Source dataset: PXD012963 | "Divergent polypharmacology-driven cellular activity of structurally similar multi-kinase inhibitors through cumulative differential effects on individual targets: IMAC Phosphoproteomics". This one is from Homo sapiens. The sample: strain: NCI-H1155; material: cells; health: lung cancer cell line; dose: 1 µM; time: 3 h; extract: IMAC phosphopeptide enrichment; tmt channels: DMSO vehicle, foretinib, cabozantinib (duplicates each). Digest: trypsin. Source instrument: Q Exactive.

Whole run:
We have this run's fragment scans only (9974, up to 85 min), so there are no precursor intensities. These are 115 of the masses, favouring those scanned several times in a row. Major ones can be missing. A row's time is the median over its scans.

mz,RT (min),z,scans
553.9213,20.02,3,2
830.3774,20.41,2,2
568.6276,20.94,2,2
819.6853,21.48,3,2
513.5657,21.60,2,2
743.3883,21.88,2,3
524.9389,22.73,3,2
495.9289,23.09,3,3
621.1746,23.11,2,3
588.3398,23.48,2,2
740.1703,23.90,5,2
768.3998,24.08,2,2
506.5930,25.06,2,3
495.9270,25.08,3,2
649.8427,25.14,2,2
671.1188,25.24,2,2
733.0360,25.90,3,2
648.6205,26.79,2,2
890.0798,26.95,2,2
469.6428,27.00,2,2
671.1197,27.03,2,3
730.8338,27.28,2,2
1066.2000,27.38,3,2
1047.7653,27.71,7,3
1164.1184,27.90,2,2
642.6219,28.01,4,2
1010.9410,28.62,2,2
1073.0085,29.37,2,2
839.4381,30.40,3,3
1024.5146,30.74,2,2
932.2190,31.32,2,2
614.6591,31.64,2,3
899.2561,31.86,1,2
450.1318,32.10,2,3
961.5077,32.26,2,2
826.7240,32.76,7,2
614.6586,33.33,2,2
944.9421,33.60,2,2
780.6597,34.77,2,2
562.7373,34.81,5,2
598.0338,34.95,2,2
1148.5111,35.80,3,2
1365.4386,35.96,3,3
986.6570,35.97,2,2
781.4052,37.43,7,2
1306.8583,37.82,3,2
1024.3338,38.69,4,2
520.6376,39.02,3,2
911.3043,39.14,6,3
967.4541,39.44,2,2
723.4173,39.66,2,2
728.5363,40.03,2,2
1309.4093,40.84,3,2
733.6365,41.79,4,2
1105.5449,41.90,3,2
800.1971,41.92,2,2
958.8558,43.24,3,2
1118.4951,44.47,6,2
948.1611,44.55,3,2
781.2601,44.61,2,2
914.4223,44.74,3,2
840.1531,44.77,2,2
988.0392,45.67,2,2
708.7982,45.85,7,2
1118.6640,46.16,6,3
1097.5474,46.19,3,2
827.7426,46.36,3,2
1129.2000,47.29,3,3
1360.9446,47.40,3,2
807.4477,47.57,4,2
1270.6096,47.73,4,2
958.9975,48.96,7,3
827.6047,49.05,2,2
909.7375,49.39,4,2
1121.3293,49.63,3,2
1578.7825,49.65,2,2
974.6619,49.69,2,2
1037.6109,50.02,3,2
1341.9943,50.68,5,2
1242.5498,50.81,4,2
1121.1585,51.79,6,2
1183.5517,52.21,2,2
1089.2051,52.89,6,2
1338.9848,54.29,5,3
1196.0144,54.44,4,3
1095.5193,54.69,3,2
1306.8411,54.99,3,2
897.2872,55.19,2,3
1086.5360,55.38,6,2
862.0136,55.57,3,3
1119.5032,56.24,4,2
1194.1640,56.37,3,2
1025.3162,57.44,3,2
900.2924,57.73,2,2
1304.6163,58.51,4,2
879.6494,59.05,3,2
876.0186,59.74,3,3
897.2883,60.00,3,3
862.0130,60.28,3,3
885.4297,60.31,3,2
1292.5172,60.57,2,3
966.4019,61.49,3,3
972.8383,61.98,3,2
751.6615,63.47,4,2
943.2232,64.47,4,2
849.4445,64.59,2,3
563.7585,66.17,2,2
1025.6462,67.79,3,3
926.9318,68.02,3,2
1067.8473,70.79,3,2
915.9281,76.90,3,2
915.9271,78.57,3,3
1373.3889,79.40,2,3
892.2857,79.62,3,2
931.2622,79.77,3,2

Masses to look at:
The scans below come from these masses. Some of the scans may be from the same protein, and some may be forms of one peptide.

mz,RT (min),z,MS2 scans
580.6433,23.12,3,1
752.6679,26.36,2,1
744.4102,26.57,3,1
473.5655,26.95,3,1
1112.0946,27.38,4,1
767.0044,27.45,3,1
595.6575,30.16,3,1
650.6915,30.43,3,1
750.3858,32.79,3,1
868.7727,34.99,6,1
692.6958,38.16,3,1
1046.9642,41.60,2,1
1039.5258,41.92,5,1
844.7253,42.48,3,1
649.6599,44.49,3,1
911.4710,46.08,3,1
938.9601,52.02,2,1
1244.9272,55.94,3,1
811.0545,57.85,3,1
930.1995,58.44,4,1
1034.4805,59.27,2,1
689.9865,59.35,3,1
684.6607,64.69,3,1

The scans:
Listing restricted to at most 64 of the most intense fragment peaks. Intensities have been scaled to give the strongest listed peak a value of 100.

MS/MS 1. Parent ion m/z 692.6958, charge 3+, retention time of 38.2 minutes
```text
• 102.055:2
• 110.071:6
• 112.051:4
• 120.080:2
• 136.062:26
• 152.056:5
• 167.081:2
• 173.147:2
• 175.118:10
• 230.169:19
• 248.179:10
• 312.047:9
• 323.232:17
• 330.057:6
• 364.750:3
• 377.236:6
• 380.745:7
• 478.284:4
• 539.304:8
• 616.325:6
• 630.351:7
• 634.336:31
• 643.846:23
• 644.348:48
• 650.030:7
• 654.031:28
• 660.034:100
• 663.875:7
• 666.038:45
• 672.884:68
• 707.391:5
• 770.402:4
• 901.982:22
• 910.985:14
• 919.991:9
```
Fragment assignments: 660.034 (prec-H3PO4³⁺) | 672.884 (y10²⁺) | 634.336 (b4-H3PO4) | 230.169 (cleaved tag) | 323.232 (y3²⁺) | 175.118 (y1) | 539.304 (y7²⁺) | 663.875 (y10-H2O²⁺) | 380.745 (y4²⁺) | 377.236 (b1) | 707.391 (y11-H3PO4²⁺) | 478.284 (b2) | 120.080 (F immonium) | 102.055 (E immonium)
Peptide: [+229.1629]-FTSS[+79.9663]PGLSTEDLK[+229.1629]R (95%)
From: Peripheral plasma membrane protein CASK (CASK, O14936)

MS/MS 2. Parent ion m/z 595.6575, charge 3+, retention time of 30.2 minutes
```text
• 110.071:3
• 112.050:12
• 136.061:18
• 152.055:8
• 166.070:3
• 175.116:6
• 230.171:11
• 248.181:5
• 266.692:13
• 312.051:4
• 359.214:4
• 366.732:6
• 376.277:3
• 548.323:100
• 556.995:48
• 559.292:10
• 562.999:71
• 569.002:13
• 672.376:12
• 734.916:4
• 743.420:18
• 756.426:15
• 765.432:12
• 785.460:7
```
Fragment assignments: 562.999 (prec-H3PO4³⁺) | 266.692 (y2²⁺) | 672.376 (b4) | 230.171 (cleaved tag) | 559.292 (b3) | 785.460 (b5) | 366.732 (y4²⁺) | 175.116 (y1) | 359.214 (b1)
Peptide: [+229.1629]-EAELLTS[+79.9663]AEK[+229.1629]R (75%); [+229.1629]-EAELLT[+79.9663]SAEK[+229.1629]R (25%)
From: Mitotic checkpoint serine/threonine-protein kinase BUB1 beta (BUB1B, O60566)

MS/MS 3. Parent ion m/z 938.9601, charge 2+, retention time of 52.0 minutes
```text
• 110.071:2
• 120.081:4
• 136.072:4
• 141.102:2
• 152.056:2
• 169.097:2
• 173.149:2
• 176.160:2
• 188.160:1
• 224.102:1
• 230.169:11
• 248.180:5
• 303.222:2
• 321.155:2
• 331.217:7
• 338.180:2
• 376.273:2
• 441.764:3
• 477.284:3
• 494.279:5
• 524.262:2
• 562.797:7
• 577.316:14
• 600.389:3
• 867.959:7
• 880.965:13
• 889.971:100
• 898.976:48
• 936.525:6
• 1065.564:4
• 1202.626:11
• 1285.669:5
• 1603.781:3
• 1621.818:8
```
Fragment assignments: 889.971 (prec-H3PO4²⁺) | 577.316 (b3-H3PO4) | 230.169 (cleaved tag) | 1202.626 (y9) | 331.217 (b1) | 936.525 (y7) | 1285.669 (y10-H3PO4) | 494.279 (b2) | 1065.564 (y8) | 303.222 (a1) | 110.071 (H immonium) | 524.262 (y3) | 338.180 (y2) | 321.155 (y2-NH3)
Peptide: [+229.1629]-TYT[+79.9663]HEVVTLWYR (99%)
From: Cyclin-dependent kinase 2 (CDK2, P24941) (or a close relative)

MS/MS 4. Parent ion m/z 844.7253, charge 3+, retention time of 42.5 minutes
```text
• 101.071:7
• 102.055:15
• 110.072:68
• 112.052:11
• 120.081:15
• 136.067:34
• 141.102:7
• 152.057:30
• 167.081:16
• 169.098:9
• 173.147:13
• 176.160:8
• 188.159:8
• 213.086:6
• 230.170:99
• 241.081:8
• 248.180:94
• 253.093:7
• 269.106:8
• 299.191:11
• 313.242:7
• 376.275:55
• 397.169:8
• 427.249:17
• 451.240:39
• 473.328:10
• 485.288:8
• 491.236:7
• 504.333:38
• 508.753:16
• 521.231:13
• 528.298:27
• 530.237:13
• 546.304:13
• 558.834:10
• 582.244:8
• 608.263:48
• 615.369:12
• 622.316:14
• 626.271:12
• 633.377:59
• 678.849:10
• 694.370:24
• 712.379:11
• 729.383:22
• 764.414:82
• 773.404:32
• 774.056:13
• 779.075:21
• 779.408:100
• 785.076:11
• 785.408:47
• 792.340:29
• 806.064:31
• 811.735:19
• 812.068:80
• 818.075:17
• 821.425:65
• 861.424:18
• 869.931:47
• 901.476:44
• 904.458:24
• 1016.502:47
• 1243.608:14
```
Fragment assignments: 230.170 (cleaved tag) | 764.414 (y4) | 812.068 (prec-H3PO4³⁺ M+1) | 110.072 (H immonium) | 821.425 (y12²⁺) | 633.377 (y3) | 376.275 (y1) | 608.263 (b3-H2O) | 1016.502 (y6) | 901.476 (y5) | 451.240 (y5²⁺) | 504.333 (y2) | 792.340 (b5-H3PO4) | 528.298 (b3-H3PO4) | 904.458 (y14-H3PO4²⁺) | 729.383 (y10²⁺) | 811.735 (prec-H3PO4³⁺) | 427.249 (b2-H3PO4) | 508.753 (y6²⁺) | 102.055 (E immonium) | 622.316 (y8²⁺) | 615.369 (y3-H2O) | 626.271 (b3) | 269.106 (internal HM) | 397.169 (b1) | 101.071 (Q immonium) | 253.093 (internal DH)
Peptide: [+229.1629]-S[+79.9663]QTPS[+79.9663]PSTLNIDHMEQK[+229.1629] with an M+1 precursor (95%)
From: Ral GTPase-activating protein subunit alpha-1 (RALGAPA1, Q6GYQ0)

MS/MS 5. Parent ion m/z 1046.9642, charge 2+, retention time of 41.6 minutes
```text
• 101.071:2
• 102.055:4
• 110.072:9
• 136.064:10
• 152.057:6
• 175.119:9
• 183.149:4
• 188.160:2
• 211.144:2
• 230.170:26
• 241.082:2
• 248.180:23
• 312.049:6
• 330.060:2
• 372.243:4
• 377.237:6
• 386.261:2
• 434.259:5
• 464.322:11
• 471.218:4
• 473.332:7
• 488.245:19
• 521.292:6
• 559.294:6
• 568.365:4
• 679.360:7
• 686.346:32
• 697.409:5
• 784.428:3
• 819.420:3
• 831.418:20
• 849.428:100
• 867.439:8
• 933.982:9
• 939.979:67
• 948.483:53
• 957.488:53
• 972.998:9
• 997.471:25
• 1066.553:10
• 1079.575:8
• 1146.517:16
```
Fragment assignments: 849.428 (b7-H3PO4) | 686.346 (y6) | 230.170 (cleaved tag) | 488.245 (y4) | 1146.517 (y10) | 175.119 (y1) | 679.360 (b5) | 377.237 (b1) | 521.292 (b3) | 434.259 (b2) | 471.218 (y4-NH3) | 102.055 (E immonium)
Peptide: [+229.1629]-FGSTGST[+79.9663]PPVS[+79.9663]PTPSER (70%); [+229.1629]-FGSTGS[+79.9663]TPPVS[+79.9663]PTPSER (25%)
From: Myocardin-related transcription factor A (MRTFA, Q969V6)

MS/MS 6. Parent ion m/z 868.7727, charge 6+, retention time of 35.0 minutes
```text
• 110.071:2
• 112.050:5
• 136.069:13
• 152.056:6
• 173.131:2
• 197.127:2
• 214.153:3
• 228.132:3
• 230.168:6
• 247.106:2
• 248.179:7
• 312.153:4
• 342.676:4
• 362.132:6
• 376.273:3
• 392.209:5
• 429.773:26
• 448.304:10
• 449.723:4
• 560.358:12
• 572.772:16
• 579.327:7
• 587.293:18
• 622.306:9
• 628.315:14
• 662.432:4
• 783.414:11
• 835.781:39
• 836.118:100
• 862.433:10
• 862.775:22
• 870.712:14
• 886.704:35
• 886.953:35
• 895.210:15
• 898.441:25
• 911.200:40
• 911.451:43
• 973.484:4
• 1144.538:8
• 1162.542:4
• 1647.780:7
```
Fragment assignments: 911.451 (y12-H3PO4²⁺) | 898.441 (b6) | 587.293 (b3) | 560.358 (y3) | 783.414 (b5) | 1144.538 (b8-H2O) | 230.168 (cleaved tag) | 1162.542 (b8) | 312.153 (internal PVD) | 376.273 (y1)
Peptide: [+229.1629]-NENPVDYTVQIPPSTTYAITPM[+15.9949]K[+229.1629]RPM[+15.9949]EEDGEEK[+229.1629]S[+79.9663]PSK[+229.1629] (30%); [+229.1629]-NENPVDYTVQIPPSTTYAIT[+79.9663]PM[+15.9949]K[+229.1629]RPM[+15.9949]EEDGEEK[+229.1629]SPSK[+229.1629] (10%); [+229.1629]-NENPVDYT[+79.9663]VQIPPSTTYAITPM[+15.9949]K[+229.1629]RPM[+15.9949]EEDGEEK[+229.1629]SPSK[+229.1629] (5%); [+229.1629]-NENPVDYTVQIPPS[+79.9663]TTYAITPM[+15.9949]K[+229.1629]RPM[+15.9949]EEDGEEK[+229.1629]SPSK[+229.1629] (5%)
From: Interleukin enhancer-binding factor 3 (ILF3, Q12906), if the peptide is right

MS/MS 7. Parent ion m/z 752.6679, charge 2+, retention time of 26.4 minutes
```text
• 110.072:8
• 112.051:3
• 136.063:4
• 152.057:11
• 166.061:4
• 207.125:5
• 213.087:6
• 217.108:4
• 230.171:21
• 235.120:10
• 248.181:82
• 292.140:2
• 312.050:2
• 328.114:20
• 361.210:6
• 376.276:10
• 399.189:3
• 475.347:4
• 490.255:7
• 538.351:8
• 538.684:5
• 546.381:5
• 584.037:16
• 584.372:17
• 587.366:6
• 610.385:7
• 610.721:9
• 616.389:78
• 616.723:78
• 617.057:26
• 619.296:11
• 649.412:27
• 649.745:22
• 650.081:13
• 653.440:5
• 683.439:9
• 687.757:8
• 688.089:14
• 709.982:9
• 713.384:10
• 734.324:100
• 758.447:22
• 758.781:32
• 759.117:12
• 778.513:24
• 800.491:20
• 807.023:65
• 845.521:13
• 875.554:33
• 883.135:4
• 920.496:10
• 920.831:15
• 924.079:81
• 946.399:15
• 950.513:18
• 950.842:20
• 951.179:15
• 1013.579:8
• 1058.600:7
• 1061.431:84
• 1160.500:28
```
Fragment assignments: no assignments
Peptide: unknown

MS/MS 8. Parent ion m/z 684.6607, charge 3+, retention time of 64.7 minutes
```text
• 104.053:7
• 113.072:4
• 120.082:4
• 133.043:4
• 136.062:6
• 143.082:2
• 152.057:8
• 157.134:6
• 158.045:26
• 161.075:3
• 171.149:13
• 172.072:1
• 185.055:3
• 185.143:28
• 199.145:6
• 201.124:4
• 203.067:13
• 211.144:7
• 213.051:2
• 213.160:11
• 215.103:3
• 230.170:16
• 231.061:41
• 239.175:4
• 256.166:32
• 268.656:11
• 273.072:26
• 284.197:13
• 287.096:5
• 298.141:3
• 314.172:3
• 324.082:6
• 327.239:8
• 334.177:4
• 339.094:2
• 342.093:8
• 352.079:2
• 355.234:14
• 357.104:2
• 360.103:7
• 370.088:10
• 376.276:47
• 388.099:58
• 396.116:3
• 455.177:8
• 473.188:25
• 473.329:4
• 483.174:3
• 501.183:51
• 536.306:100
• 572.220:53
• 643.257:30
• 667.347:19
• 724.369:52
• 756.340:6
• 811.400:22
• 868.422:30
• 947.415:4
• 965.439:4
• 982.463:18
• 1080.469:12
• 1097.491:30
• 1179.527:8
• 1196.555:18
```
Fragment assignments: 388.099 (b3) | 572.220 (b5) | 501.183 (b4) | 376.276 (y1) | 256.166 (internal IAA) | 643.257 (b6) | 273.072 (b2) | 158.045 (b1) | 473.188 (a4) | 230.170 (cleaved tag) | 355.234 (internal AALV) | 284.197 (internal ALV) | 1080.469 (y8-H2O) | 370.088 (b3-H2O) | 1179.527 (y9-H2O) | 104.053 (M immonium) | 360.103 (a3) | 756.340 (b7) | 287.096 (internal DNG) | 965.439 (y7-H2O) | 314.172 (internal VVD) | 483.174 (b4-H2O)
Peptide: [+42.0106]-DDDIAALVVDNGSGMC[+58.0055]K[+229.1629] (90%)
From: Actin, cytoplasmic 1 (ACTB, P60709)

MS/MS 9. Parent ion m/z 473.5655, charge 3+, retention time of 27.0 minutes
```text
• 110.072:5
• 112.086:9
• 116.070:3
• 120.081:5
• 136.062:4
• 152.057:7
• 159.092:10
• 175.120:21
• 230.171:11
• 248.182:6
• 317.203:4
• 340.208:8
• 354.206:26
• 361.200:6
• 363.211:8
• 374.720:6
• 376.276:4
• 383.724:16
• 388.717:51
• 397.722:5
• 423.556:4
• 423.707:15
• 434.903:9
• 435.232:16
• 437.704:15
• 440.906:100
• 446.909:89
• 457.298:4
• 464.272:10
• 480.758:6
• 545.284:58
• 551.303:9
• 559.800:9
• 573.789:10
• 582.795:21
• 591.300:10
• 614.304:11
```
Fragment assignments: 440.906 (prec-H3PO4³⁺) | 545.284 (y4) | 388.717 (b5-H3PO4²⁺) | 354.206 (b4²⁺) | 175.120 (y1) | 437.704 (b5²⁺) | 614.304 (y5-H3PO4) | 230.171 (cleaved tag) | 464.272 (b2) | 159.092 (W immonium) | 112.086 (R-NH3 immonium) | 551.303 (b3) | 480.758 (b7-H3PO4²⁺) | 361.200 (y2) | 120.081 (F immonium) | 317.203 (b1)
Peptide: [+229.1629]-SFSRS[+79.9663]PSWR (99%)
From: Liprin-alpha-3 (PPFIA3, O75145)

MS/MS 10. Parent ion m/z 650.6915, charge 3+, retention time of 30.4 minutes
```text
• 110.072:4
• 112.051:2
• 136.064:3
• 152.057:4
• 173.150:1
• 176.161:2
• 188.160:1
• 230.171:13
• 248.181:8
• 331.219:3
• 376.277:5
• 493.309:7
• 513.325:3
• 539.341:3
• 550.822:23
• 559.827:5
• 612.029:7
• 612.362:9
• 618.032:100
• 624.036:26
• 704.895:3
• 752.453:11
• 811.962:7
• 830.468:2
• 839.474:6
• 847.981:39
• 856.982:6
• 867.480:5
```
Fragment assignments: 618.032 (prec-H3PO4³⁺) | 550.822 (b6-H3PO4²⁺) | 230.171 (cleaved tag) | 752.453 (y4) | 493.309 (b5-H3PO4²⁺) | 376.277 (y1) | 867.480 (y5) | 539.341 (y2) | 331.219 (b1) | 513.325 (b3-H3PO4) | 704.895 (y8-H3PO4²⁺)
Peptide: [+229.1629]-TLS[+79.9663]K[+229.1629]DDVNYK[+229.1629] (99%)
From: Phosphatidylserine synthase 1 (PTDSS1, P48651)

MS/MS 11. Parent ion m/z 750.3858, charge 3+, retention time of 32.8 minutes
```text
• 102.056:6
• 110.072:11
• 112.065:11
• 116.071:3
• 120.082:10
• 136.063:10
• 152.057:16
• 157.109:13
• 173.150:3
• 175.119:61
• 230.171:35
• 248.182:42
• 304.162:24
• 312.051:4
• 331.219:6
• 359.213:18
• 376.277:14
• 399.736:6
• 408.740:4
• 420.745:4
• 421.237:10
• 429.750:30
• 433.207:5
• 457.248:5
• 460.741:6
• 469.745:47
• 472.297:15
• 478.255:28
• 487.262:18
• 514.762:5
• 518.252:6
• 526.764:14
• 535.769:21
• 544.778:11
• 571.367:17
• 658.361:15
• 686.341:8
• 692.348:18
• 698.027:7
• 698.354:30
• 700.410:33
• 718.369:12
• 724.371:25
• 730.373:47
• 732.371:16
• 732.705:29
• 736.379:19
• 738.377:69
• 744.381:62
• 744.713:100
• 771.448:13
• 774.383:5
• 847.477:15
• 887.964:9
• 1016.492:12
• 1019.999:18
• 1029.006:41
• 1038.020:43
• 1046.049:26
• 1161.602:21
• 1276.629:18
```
Fragment assignments: 744.713 (prec-NH3³⁺) | 744.381 (prec-H2O³⁺) | 175.119 (y1) | 1038.020 (b15²⁺) | 1029.006 (b15-H2O²⁺) | 230.171 (cleaved tag) | 700.410 (b4) | 429.750 (y6²⁺) | 478.255 (y7-H2O²⁺) | 304.162 (y2) | 535.769 (y8-H2O²⁺) | 1161.602 (b8) | 359.213 (b1) | 487.262 (y7²⁺) | 1276.629 (b9) | 571.367 (b3) | 847.477 (b5) | 472.297 (b2) | 157.109 (y1-H2O) | 544.778 (y8²⁺) | 421.237 (y6-NH3²⁺) | 120.082 (F immonium) | 331.219 (a1) | 102.056 (E immonium) | 774.383 (b11²⁺) | 433.207 (y3) | 420.745 (y6-H2O²⁺)
Peptide: [+229.1629]-ELVEFAQDDDRLREER (99%)
From: Clathrin interactor 1 (CLINT1, Q14677)

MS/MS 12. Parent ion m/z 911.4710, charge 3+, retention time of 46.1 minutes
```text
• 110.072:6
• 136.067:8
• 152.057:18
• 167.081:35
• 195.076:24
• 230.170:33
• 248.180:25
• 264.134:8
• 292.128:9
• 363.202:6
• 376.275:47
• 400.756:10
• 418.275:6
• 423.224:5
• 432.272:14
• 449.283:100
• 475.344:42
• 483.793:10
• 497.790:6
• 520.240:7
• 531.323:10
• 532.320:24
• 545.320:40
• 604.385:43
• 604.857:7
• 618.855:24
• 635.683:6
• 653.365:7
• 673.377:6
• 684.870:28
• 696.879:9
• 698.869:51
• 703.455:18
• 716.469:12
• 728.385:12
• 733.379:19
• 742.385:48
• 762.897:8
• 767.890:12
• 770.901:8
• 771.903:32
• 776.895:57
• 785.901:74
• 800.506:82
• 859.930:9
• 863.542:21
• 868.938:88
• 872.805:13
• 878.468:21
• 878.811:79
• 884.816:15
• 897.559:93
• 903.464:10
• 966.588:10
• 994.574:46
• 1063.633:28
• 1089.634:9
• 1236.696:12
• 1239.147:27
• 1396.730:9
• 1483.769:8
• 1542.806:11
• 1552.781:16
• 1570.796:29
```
Fragment assignments: 449.283 (y6²⁺) | 897.559 (y6) | 800.506 (y5) | 878.811 (prec-H3PO4³⁺) | 376.275 (y1) | 604.385 (y3) | 475.344 (y2) | 545.320 (b5²⁺) | 230.170 (cleaved tag) | 1063.633 (y8-H3PO4) | 532.320 (y8-H3PO4²⁺) | 618.855 (b6²⁺) | 863.542 (b3) | 703.455 (y4) | 432.272 (b3²⁺) | 716.469 (b2) | 1236.696 (b6) | 483.793 (y7-H3PO4²⁺) | 966.588 (y7-H3PO4) | 400.756 (y5²⁺) | 1089.634 (b5) | 423.224 (internal PPVE)
Peptide: [+229.1629]-EK[+229.1629]FPEFC[+58.0055]SSPS[+79.9663]PPVEVK[+229.1629] (90%)
From: Integrator complex subunit 3 (INTS3, Q68E01)

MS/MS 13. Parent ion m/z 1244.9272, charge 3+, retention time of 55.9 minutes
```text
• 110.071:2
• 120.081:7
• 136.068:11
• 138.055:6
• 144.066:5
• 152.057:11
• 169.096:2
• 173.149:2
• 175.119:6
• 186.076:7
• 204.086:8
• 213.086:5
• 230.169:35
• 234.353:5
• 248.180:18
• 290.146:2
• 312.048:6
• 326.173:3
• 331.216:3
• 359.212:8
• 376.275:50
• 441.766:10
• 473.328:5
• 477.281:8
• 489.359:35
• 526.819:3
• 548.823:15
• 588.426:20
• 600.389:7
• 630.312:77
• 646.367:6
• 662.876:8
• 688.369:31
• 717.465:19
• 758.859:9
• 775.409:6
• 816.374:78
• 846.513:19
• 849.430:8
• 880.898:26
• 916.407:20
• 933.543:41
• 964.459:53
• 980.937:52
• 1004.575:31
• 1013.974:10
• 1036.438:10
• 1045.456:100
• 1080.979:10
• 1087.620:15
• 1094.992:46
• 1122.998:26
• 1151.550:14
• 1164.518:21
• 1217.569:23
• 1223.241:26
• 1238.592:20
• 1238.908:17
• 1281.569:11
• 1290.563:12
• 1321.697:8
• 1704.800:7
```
Fragment assignments: 1045.456 (b15²⁺) | 816.374 (b11²⁺) | 630.312 (b8²⁺) | 980.937 (b14²⁺) | 376.275 (y1) | 1094.992 (b16²⁺) | 933.543 (y6) | 489.359 (y2) | 230.169 (cleaved tag) | 1004.575 (y7) | 688.369 (b4) | 880.898 (b12²⁺) | 1238.592 (prec-H2O³⁺) | 916.407 (b13²⁺) | 588.426 (y3) | 717.465 (y4) | 846.513 (y5) | 1238.908 (prec-NH3³⁺) | 1087.620 (y8-CH4SO) | 758.859 (b10²⁺) | 359.212 (b1) | 120.081 (F immonium) | 331.216 (a1)
Peptide: [+229.1629]-ELTDRNWDQEDEAEEVGTFSM[+15.9949]ASEEVLK[+229.1629] with an M+1 precursor (99%)
From: Nuclear pore complex protein Nup50 (NUP50, Q9UKX7)

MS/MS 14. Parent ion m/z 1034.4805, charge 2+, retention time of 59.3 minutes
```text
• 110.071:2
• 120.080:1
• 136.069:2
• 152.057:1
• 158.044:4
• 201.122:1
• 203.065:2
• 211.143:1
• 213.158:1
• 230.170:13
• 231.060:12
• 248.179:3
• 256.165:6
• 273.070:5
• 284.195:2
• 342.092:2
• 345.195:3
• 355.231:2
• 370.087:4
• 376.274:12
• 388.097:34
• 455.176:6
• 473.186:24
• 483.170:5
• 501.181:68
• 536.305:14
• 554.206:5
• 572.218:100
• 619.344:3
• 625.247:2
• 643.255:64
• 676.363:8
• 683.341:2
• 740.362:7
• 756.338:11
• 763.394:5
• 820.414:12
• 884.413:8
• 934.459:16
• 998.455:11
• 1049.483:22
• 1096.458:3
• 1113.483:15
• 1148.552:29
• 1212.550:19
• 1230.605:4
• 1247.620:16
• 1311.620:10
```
Against scan 8, this peptide measures about 15.99 Da heavier. Shared peaks include that scan's b1, b2, b3, b4, b5, b6, b7 and y1.
Fragment assignments: 572.218 (b5) | 501.181 (b4) | 643.255 (b6) | 388.097 (b3) | 473.186 (a4) | 230.170 (cleaved tag) | 376.274 (y1) | 231.060 (internal DD) | 756.338 (b7) | 256.165 (internal IAA) | 483.170 (b4-H2O) | 554.206 (b5-H2O) | 273.070 (b2) | 158.044 (b1) | 370.087 (b3-H2O) | 1096.458 (y8-H2O) | 203.065 (internal DD-CO) | 625.247 (b6-H2O) | 355.231 (internal AALV) | 284.195 (internal ALV) | 213.158 (internal LV)
Peptide: [+42.0106]-DDDIAALVVDNGSGM[+15.9949]C[+58.0055]K[+229.1629] (90%)
From: Actin, cytoplasmic 1 (ACTB, P60709)

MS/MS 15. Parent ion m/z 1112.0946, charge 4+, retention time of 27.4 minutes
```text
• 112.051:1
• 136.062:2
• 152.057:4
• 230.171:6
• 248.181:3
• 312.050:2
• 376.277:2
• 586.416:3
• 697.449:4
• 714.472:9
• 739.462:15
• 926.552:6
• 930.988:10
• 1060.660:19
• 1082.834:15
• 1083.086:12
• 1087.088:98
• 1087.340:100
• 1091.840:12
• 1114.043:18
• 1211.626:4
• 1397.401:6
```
Fragment assignments: 1060.660 (y13²⁺) | 739.462 (y9²⁺) | 930.988 (b12²⁺) | 714.472 (y4) | 230.171 (cleaved tag) | 926.552 (y6) | 697.449 (y4-NH3) | 586.416 (y3) | 376.277 (y1)
Peptide: [+229.1629]-SLENETLNK[+229.1629]EEDC[+58.0055]HS[+79.9663]PTSK[+229.1629]PPK[+229.1629]PDQPLK[+229.1629] (75%); [+229.1629]-S[+79.9663]LENETLNK[+229.1629]EEDC[+58.0055]HSPTSK[+229.1629]PPK[+229.1629]PDQPLK[+229.1629] (10%)
From: Eukaryotic translation initiation factor 4B (EIF4B, P23588)

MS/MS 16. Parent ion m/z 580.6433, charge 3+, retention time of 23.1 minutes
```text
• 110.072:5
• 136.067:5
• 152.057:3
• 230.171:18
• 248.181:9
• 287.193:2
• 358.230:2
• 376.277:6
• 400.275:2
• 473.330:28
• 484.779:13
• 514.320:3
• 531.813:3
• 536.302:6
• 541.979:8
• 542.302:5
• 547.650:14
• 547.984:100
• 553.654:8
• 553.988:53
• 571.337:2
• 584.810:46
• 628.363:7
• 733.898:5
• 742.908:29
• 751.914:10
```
Fragment assignments: 547.984 (prec-H3PO4³⁺ M+1) | 584.810 (b10-H3PO4²⁺) | 473.330 (y2) | 230.171 (cleaved tag) | 547.650 (prec-H3PO4³⁺) | 484.779 (b8²⁺) | 628.363 (b5) | 376.277 (y1) | 514.320 (b3) | 571.337 (b4) | 400.275 (b2) | 287.193 (b1)
Peptide: [+229.1629]-GINGGPSRMS[+79.9663]PK[+229.1629] with an M+1 precursor (95%)
From: Ataxin-2-like protein (ATXN2L, Q8WWM7)

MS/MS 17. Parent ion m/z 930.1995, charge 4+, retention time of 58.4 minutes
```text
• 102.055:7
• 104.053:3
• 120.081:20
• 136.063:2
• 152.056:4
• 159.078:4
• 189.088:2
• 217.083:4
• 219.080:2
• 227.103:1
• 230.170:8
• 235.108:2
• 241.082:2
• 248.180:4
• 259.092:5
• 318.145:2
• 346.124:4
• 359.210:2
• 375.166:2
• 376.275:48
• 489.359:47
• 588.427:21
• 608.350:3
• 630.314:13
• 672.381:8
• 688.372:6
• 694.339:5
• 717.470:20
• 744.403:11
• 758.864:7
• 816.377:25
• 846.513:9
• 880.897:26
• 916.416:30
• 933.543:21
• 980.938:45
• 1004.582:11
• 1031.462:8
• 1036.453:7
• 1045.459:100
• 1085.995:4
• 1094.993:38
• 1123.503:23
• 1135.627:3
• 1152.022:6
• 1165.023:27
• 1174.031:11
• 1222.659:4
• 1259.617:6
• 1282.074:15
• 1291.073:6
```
Fragment assignments: 1045.459 (b15²⁺) | 376.275 (y1) | 489.359 (y2) | 980.938 (b14²⁺) | 1094.993 (b16²⁺) | 916.416 (b13²⁺) | 1165.023 (b18-H2O²⁺) | 880.897 (b12²⁺) | 816.377 (b11²⁺) | 1123.503 (b17²⁺) | 933.543 (y6) | 588.427 (y3) | 717.470 (y4) | 120.081 (F immonium) | 1282.074 (b20-H2O²⁺) | 630.314 (b8²⁺) | 1004.582 (y7) | 1174.031 (b18²⁺) | 846.513 (y5) | 230.170 (cleaved tag) | 1036.453 (b15-H2O²⁺) | 102.055 (E immonium) | 758.864 (b10²⁺) | 1291.073 (b20²⁺) | 1259.617 (b8) | 688.372 (b4) | 694.339 (b9²⁺) | 259.092 (internal EE) | 1085.995 (b16-H2O²⁺) | 217.083 (internal TD) | 1222.659 (y9) | 346.124 (internal SEE) | 159.078 (internal GT) | 1135.627 (y8) | 104.053 (M immonium) | 219.080 (internal SM) | 359.210 (b1) | 241.082 (internal EE-H2O) | 189.088 (internal TD-CO) | 235.108 (internal FS)
Peptide: [+229.1629]-ELTDRNWDQEDEAEEVGTFSMASEEVLK[+229.1629] with an M+2 precursor (99%)
From: Nuclear pore complex protein Nup50 (NUP50, Q9UKX7)

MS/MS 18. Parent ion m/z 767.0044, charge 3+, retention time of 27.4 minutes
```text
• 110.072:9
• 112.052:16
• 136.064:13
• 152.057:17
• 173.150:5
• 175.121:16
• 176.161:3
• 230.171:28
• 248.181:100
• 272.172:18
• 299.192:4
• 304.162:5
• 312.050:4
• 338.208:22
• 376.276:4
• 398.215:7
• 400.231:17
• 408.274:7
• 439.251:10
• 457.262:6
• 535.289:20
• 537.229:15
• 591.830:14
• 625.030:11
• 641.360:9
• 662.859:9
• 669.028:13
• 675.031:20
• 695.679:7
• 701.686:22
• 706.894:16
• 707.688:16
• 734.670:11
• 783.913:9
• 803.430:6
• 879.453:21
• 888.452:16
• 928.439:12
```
Fragment assignments: no assignments
Peptide: not identified

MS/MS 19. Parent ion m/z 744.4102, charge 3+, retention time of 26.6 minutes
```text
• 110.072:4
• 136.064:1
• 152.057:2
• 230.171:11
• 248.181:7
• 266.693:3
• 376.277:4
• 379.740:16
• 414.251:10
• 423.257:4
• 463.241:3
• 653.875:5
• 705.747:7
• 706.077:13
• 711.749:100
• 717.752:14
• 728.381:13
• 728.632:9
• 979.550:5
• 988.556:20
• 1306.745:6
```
Fragment assignments: 711.749 (prec-H3PO4³⁺) | 379.740 (y4²⁺) | 230.171 (cleaved tag) | 414.251 (y5-H3PO4²⁺) | 1306.745 (b7) | 653.875 (b7²⁺) | 376.277 (y1) | 266.693 (y2²⁺) | 463.241 (y5²⁺)
Peptide: [+229.1629]-EK[+229.1629]LQSFDS[+79.9663]PERK[+229.1629] (70%)
From: RNA-binding protein 6 (RBM6, P78332), if the peptide is right

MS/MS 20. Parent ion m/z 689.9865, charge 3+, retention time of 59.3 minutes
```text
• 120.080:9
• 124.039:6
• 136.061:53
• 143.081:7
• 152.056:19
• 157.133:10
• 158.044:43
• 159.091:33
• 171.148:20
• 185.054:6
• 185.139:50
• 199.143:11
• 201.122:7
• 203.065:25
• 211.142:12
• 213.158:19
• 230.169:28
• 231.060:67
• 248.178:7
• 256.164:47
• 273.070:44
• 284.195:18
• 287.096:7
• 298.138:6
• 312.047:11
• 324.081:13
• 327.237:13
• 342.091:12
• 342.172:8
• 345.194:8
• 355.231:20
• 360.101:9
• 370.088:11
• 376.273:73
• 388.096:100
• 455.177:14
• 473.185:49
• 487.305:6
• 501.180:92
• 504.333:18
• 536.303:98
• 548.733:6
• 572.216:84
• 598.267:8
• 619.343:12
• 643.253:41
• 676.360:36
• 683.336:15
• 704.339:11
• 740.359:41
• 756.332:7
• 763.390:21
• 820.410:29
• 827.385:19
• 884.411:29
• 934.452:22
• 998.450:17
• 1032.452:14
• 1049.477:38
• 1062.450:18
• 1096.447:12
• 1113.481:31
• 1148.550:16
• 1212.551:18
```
The same neutral mass as scan 14, in a different charge state and at about the same time. Shared peaks include scan 14's b1, b2, b3, b4, b5, b6, b7 and y1.
Fragment assignments: 388.096 (b3) | 501.180 (b4) | 572.216 (b5) | 376.273 (y1) | 473.185 (a4) | 256.164 (internal IAA) | 273.070 (b2) | 158.044 (b1) | 643.253 (b6) | 230.169 (cleaved tag) | 355.231 (internal AALV) | 284.195 (internal ALV) | 1096.447 (y8-H2O) | 370.088 (b3-H2O) | 704.339 (y11-H2O²⁺) | 360.101 (a3) | 598.267 (y9-H2O²⁺) | 287.096 (internal DNG) | 756.332 (b7) | 548.733 (y8-H2O²⁺)
Peptide: [+42.0106]-DDDIAALVVDNGSGM[+15.9949]C[+58.0055]K[+229.1629] (90%)
From: Actin, cytoplasmic 1 (ACTB, P60709)

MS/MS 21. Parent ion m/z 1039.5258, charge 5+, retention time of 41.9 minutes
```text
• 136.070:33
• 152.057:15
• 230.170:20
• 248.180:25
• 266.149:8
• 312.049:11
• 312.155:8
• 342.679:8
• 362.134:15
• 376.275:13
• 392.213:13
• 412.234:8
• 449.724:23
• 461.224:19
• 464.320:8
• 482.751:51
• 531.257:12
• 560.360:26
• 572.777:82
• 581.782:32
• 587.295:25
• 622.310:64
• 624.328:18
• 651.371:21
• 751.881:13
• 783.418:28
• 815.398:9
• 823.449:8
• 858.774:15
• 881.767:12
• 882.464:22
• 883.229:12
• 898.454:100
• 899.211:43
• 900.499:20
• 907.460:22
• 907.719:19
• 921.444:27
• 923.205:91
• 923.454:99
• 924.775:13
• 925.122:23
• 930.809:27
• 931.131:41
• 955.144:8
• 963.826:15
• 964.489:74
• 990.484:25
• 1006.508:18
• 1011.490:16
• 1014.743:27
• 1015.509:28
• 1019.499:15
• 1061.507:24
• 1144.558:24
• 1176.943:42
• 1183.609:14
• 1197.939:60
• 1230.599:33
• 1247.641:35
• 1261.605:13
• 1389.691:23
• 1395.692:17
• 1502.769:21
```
Fragment assignments: 898.454 (b6) | 783.418 (b5) | 560.360 (y3) | 587.295 (b3) | 1144.558 (b8-H2O) | 1061.507 (b7) | 1389.691 (b10) | 1502.769 (b11) | 651.371 (y8-H3PO4²⁺) | 230.170 (cleaved tag) | 1183.609 (b27³⁺) | 376.275 (y1) | 312.155 (internal PVD)
Peptide: [+229.1629]-NENPVDYTVQIPPSTTYAITPM[+15.9949]K[+229.1629]RPMEEDGEEK[+229.1629]S[+79.9663]PSK[+229.1629] with an M+2 precursor (65%); [+229.1629]-NENPVDYTVQIPPSTTY[+79.9663]AITPM[+15.9949]K[+229.1629]RPMEEDGEEK[+229.1629]SPSK[+229.1629] with an M+2 precursor (5%); [+229.1629]-NENPVDYTVQIPPSTTYAIT[+79.9663]PM[+15.9949]K[+229.1629]RPMEEDGEEK[+229.1629]SPSK[+229.1629] with an M+2 precursor (5%)
From: Interleukin enhancer-binding factor 3 (ILF3, Q12906), if the peptide is right

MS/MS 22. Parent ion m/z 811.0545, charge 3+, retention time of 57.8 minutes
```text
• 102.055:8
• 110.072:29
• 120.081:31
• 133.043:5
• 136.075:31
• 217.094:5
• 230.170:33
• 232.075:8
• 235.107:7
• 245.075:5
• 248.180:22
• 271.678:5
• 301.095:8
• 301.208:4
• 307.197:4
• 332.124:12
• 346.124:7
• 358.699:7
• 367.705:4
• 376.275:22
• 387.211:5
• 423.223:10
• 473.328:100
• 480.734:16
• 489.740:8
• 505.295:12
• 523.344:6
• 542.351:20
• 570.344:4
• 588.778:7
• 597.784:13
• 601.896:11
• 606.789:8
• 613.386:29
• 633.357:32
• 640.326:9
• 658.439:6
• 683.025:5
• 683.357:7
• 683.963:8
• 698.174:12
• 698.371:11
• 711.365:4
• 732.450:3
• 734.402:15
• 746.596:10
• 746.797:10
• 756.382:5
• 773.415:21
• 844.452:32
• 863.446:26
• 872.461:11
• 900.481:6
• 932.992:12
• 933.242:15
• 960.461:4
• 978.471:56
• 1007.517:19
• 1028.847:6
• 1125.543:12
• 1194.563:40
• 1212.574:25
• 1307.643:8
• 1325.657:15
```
Fragment assignments: 473.328 (y2) | 978.471 (b7) | 1194.563 (b9-H2O) | 230.170 (cleaved tag) | 633.357 (b4) | 136.075 (Y immonium) | 120.081 (F immonium) | 613.386 (y4-H3PO4) | 863.446 (b6) | 1212.574 (b9) | 376.275 (y1) | 542.351 (y3-H3PO4) | 734.402 (b5) | 1325.657 (b10) | 1125.543 (b8) | 505.295 (b3) | 423.223 (y6-H3PO4²⁺) | 640.326 (y3) | 1307.643 (b10-H2O) | 102.055 (E immonium) | 346.124 (internal TED) | 235.107 (internal FS) | 271.678 (y3-H3PO4²⁺) | 245.075 (internal ED) | 960.461 (b7-H2O) | 307.197 (y4-H3PO4²⁺) | 711.365 (y4) | 301.208 (b1)
Peptide: [+229.1629]-AGFQTEDFSLYAC[+58.0055]AS[+79.9663]PK[+229.1629] (90%)
From: Serine/threonine-protein kinase B-raf (BRAF, P15056)

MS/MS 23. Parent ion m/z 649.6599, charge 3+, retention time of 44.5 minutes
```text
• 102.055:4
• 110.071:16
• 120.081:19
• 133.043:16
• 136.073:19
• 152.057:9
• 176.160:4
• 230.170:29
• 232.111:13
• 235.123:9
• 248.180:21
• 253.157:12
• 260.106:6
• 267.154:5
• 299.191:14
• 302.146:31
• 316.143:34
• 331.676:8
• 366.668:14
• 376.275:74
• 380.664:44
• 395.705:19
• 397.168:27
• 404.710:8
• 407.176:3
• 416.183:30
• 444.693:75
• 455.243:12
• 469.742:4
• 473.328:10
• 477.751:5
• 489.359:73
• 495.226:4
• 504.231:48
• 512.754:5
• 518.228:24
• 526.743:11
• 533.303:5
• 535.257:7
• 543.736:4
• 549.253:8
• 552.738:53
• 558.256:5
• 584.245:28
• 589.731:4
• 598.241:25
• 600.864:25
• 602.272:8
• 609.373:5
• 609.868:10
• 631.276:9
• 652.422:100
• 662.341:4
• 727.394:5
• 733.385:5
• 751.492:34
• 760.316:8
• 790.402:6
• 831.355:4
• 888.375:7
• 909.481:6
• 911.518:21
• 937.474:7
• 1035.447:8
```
Fragment assignments: 652.422 (y3) | 444.693 (b6²⁺) | 376.275 (y1) | 489.359 (y2) | 380.664 (b4²⁺) | 316.143 (b3²⁺) | 751.492 (y4) | 416.183 (b5²⁺) | 230.170 (cleaved tag) | 397.168 (b1) | 518.228 (b7²⁺) | 395.705 (b6-H3PO4²⁺) | 120.081 (F immonium) | 136.073 (Y immonium) | 110.071 (H immonium) | 631.276 (b3) | 331.676 (b4-H3PO4²⁺) | 1035.447 (b7) | 760.316 (b4) | 888.375 (b6) | 937.474 (b7-H3PO4) | 790.402 (b6-H3PO4) | 733.385 (b5-H3PO4) | 267.154 (b3-H3PO4²⁺) | 533.303 (b3-H3PO4) | 831.355 (b5) | 102.055 (E immonium) | 589.731 (b8-H2O²⁺) | 662.341 (b4-H3PO4) | 407.176 (b5-H2O²⁺)
Peptide: [+229.1629]-S[+79.9663]PHEAGFC[+58.0055]VYLK[+229.1629] (90%)
From: RNA-binding protein 12 (RBM12, Q9NTZ6)

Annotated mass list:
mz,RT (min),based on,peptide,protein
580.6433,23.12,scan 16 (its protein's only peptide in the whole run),[+229.1629]-GINGGPSRMS[+79.9663]PK[+229.1629] with an M+1 precursor,ATXN2L (rests on one peptide)
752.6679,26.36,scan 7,no label,-
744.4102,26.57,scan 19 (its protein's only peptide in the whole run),[+229.1629]-EK[+229.1629]LQSFDS[+79.9663]PERK[+229.1629] (uncertain),"RBM6, if the peptide is right (rests on one peptide)"
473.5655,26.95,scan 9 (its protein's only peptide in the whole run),[+229.1629]-SFSRS[+79.9663]PSWR,PPFIA3 (rests on one peptide)
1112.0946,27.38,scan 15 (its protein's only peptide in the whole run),[+229.1629]-SLENETLNK[+229.1629]EEDC[+58.0055]HS[+79.9663]PTSK[+229.1629]PPK[+229.1629]PDQPLK[+229.1629] (site uncertain),EIF4B (rests on one peptide)
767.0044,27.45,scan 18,no label,-
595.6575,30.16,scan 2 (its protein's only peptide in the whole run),[+229.1629]-EAELLTS[+79.9663]AEK[+229.1629]R (site uncertain),BUB1B (rests on one peptide)
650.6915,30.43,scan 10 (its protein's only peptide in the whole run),[+229.1629]-TLS[+79.9663]K[+229.1629]DDVNYK[+229.1629],PTDSS1 (rests on one peptide)
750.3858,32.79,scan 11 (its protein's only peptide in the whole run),[+229.1629]-ELVEFAQDDDRLREER,CLINT1 (rests on one peptide)
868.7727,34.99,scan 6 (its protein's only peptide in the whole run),[+229.1629]-NENPVDYTVQIPPSTTYAITPM[+15.9949]K[+229.1629]RPM[+15.9949]EEDGEEK[+229.1629]S[+79.9663]PSK[+229.1629] (only a guess),"ILF3, if the peptide is right (rests on one peptide)"
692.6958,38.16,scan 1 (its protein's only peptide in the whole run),[+229.1629]-FTSS[+79.9663]PGLSTEDLK[+229.1629]R,CASK (rests on one peptide)
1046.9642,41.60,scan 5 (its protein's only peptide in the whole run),[+229.1629]-FGSTGST[+79.9663]PPVS[+79.9663]PTPSER (site uncertain),MRTFA (rests on one peptide)
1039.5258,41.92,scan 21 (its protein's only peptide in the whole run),[+229.1629]-NENPVDYTVQIPPSTTYAITPM[+15.9949]K[+229.1629]RPMEEDGEEK[+229.1629]S[+79.9663]PSK[+229.1629] with an M+2 precursor (uncertain),"ILF3, if the peptide is right (rests on one peptide)"
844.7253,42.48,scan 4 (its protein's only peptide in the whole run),[+229.1629]-S[+79.9663]QTPS[+79.9663]PSTLNIDHMEQK[+229.1629] with an M+1 precursor,RALGAPA1 (rests on one peptide)
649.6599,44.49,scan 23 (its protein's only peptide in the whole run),[+229.1629]-S[+79.9663]PHEAGFC[+58.0055]VYLK[+229.1629],RBM12 (rests on one peptide)
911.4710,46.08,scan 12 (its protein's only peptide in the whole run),[+229.1629]-EK[+229.1629]FPEFC[+58.0055]SSPS[+79.9663]PPVEVK[+229.1629],INTS3 (rests on one peptide)
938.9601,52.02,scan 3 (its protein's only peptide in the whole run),[+229.1629]-TYT[+79.9663]HEVVTLWYR,CDK2 (or a close relative) (rests on one peptide)
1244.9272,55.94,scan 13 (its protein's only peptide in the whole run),[+229.1629]-ELTDRNWDQEDEAEEVGTFSM[+15.9949]ASEEVLK[+229.1629] with an M+1 precursor,NUP50 (rests on one peptide)
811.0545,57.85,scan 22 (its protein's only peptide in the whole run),[+229.1629]-AGFQTEDFSLYAC[+58.0055]AS[+79.9663]PK[+229.1629],BRAF (rests on one peptide)
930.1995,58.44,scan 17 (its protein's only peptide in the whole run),[+229.1629]-ELTDRNWDQEDEAEEVGTFSMASEEVLK[+229.1629] with an M+2 precursor,NUP50 (rests on one peptide)
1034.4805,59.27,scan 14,[+42.0106]-DDDIAALVVDNGSGM[+15.9949]C[+58.0055]K[+229.1629],ACTB
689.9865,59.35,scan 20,[+42.0106]-DDDIAALVVDNGSGM[+15.9949]C[+58.0055]K[+229.1629],ACTB
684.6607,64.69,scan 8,[+42.0106]-DDDIAALVVDNGSGMC[+58.0055]K[+229.1629],ACTB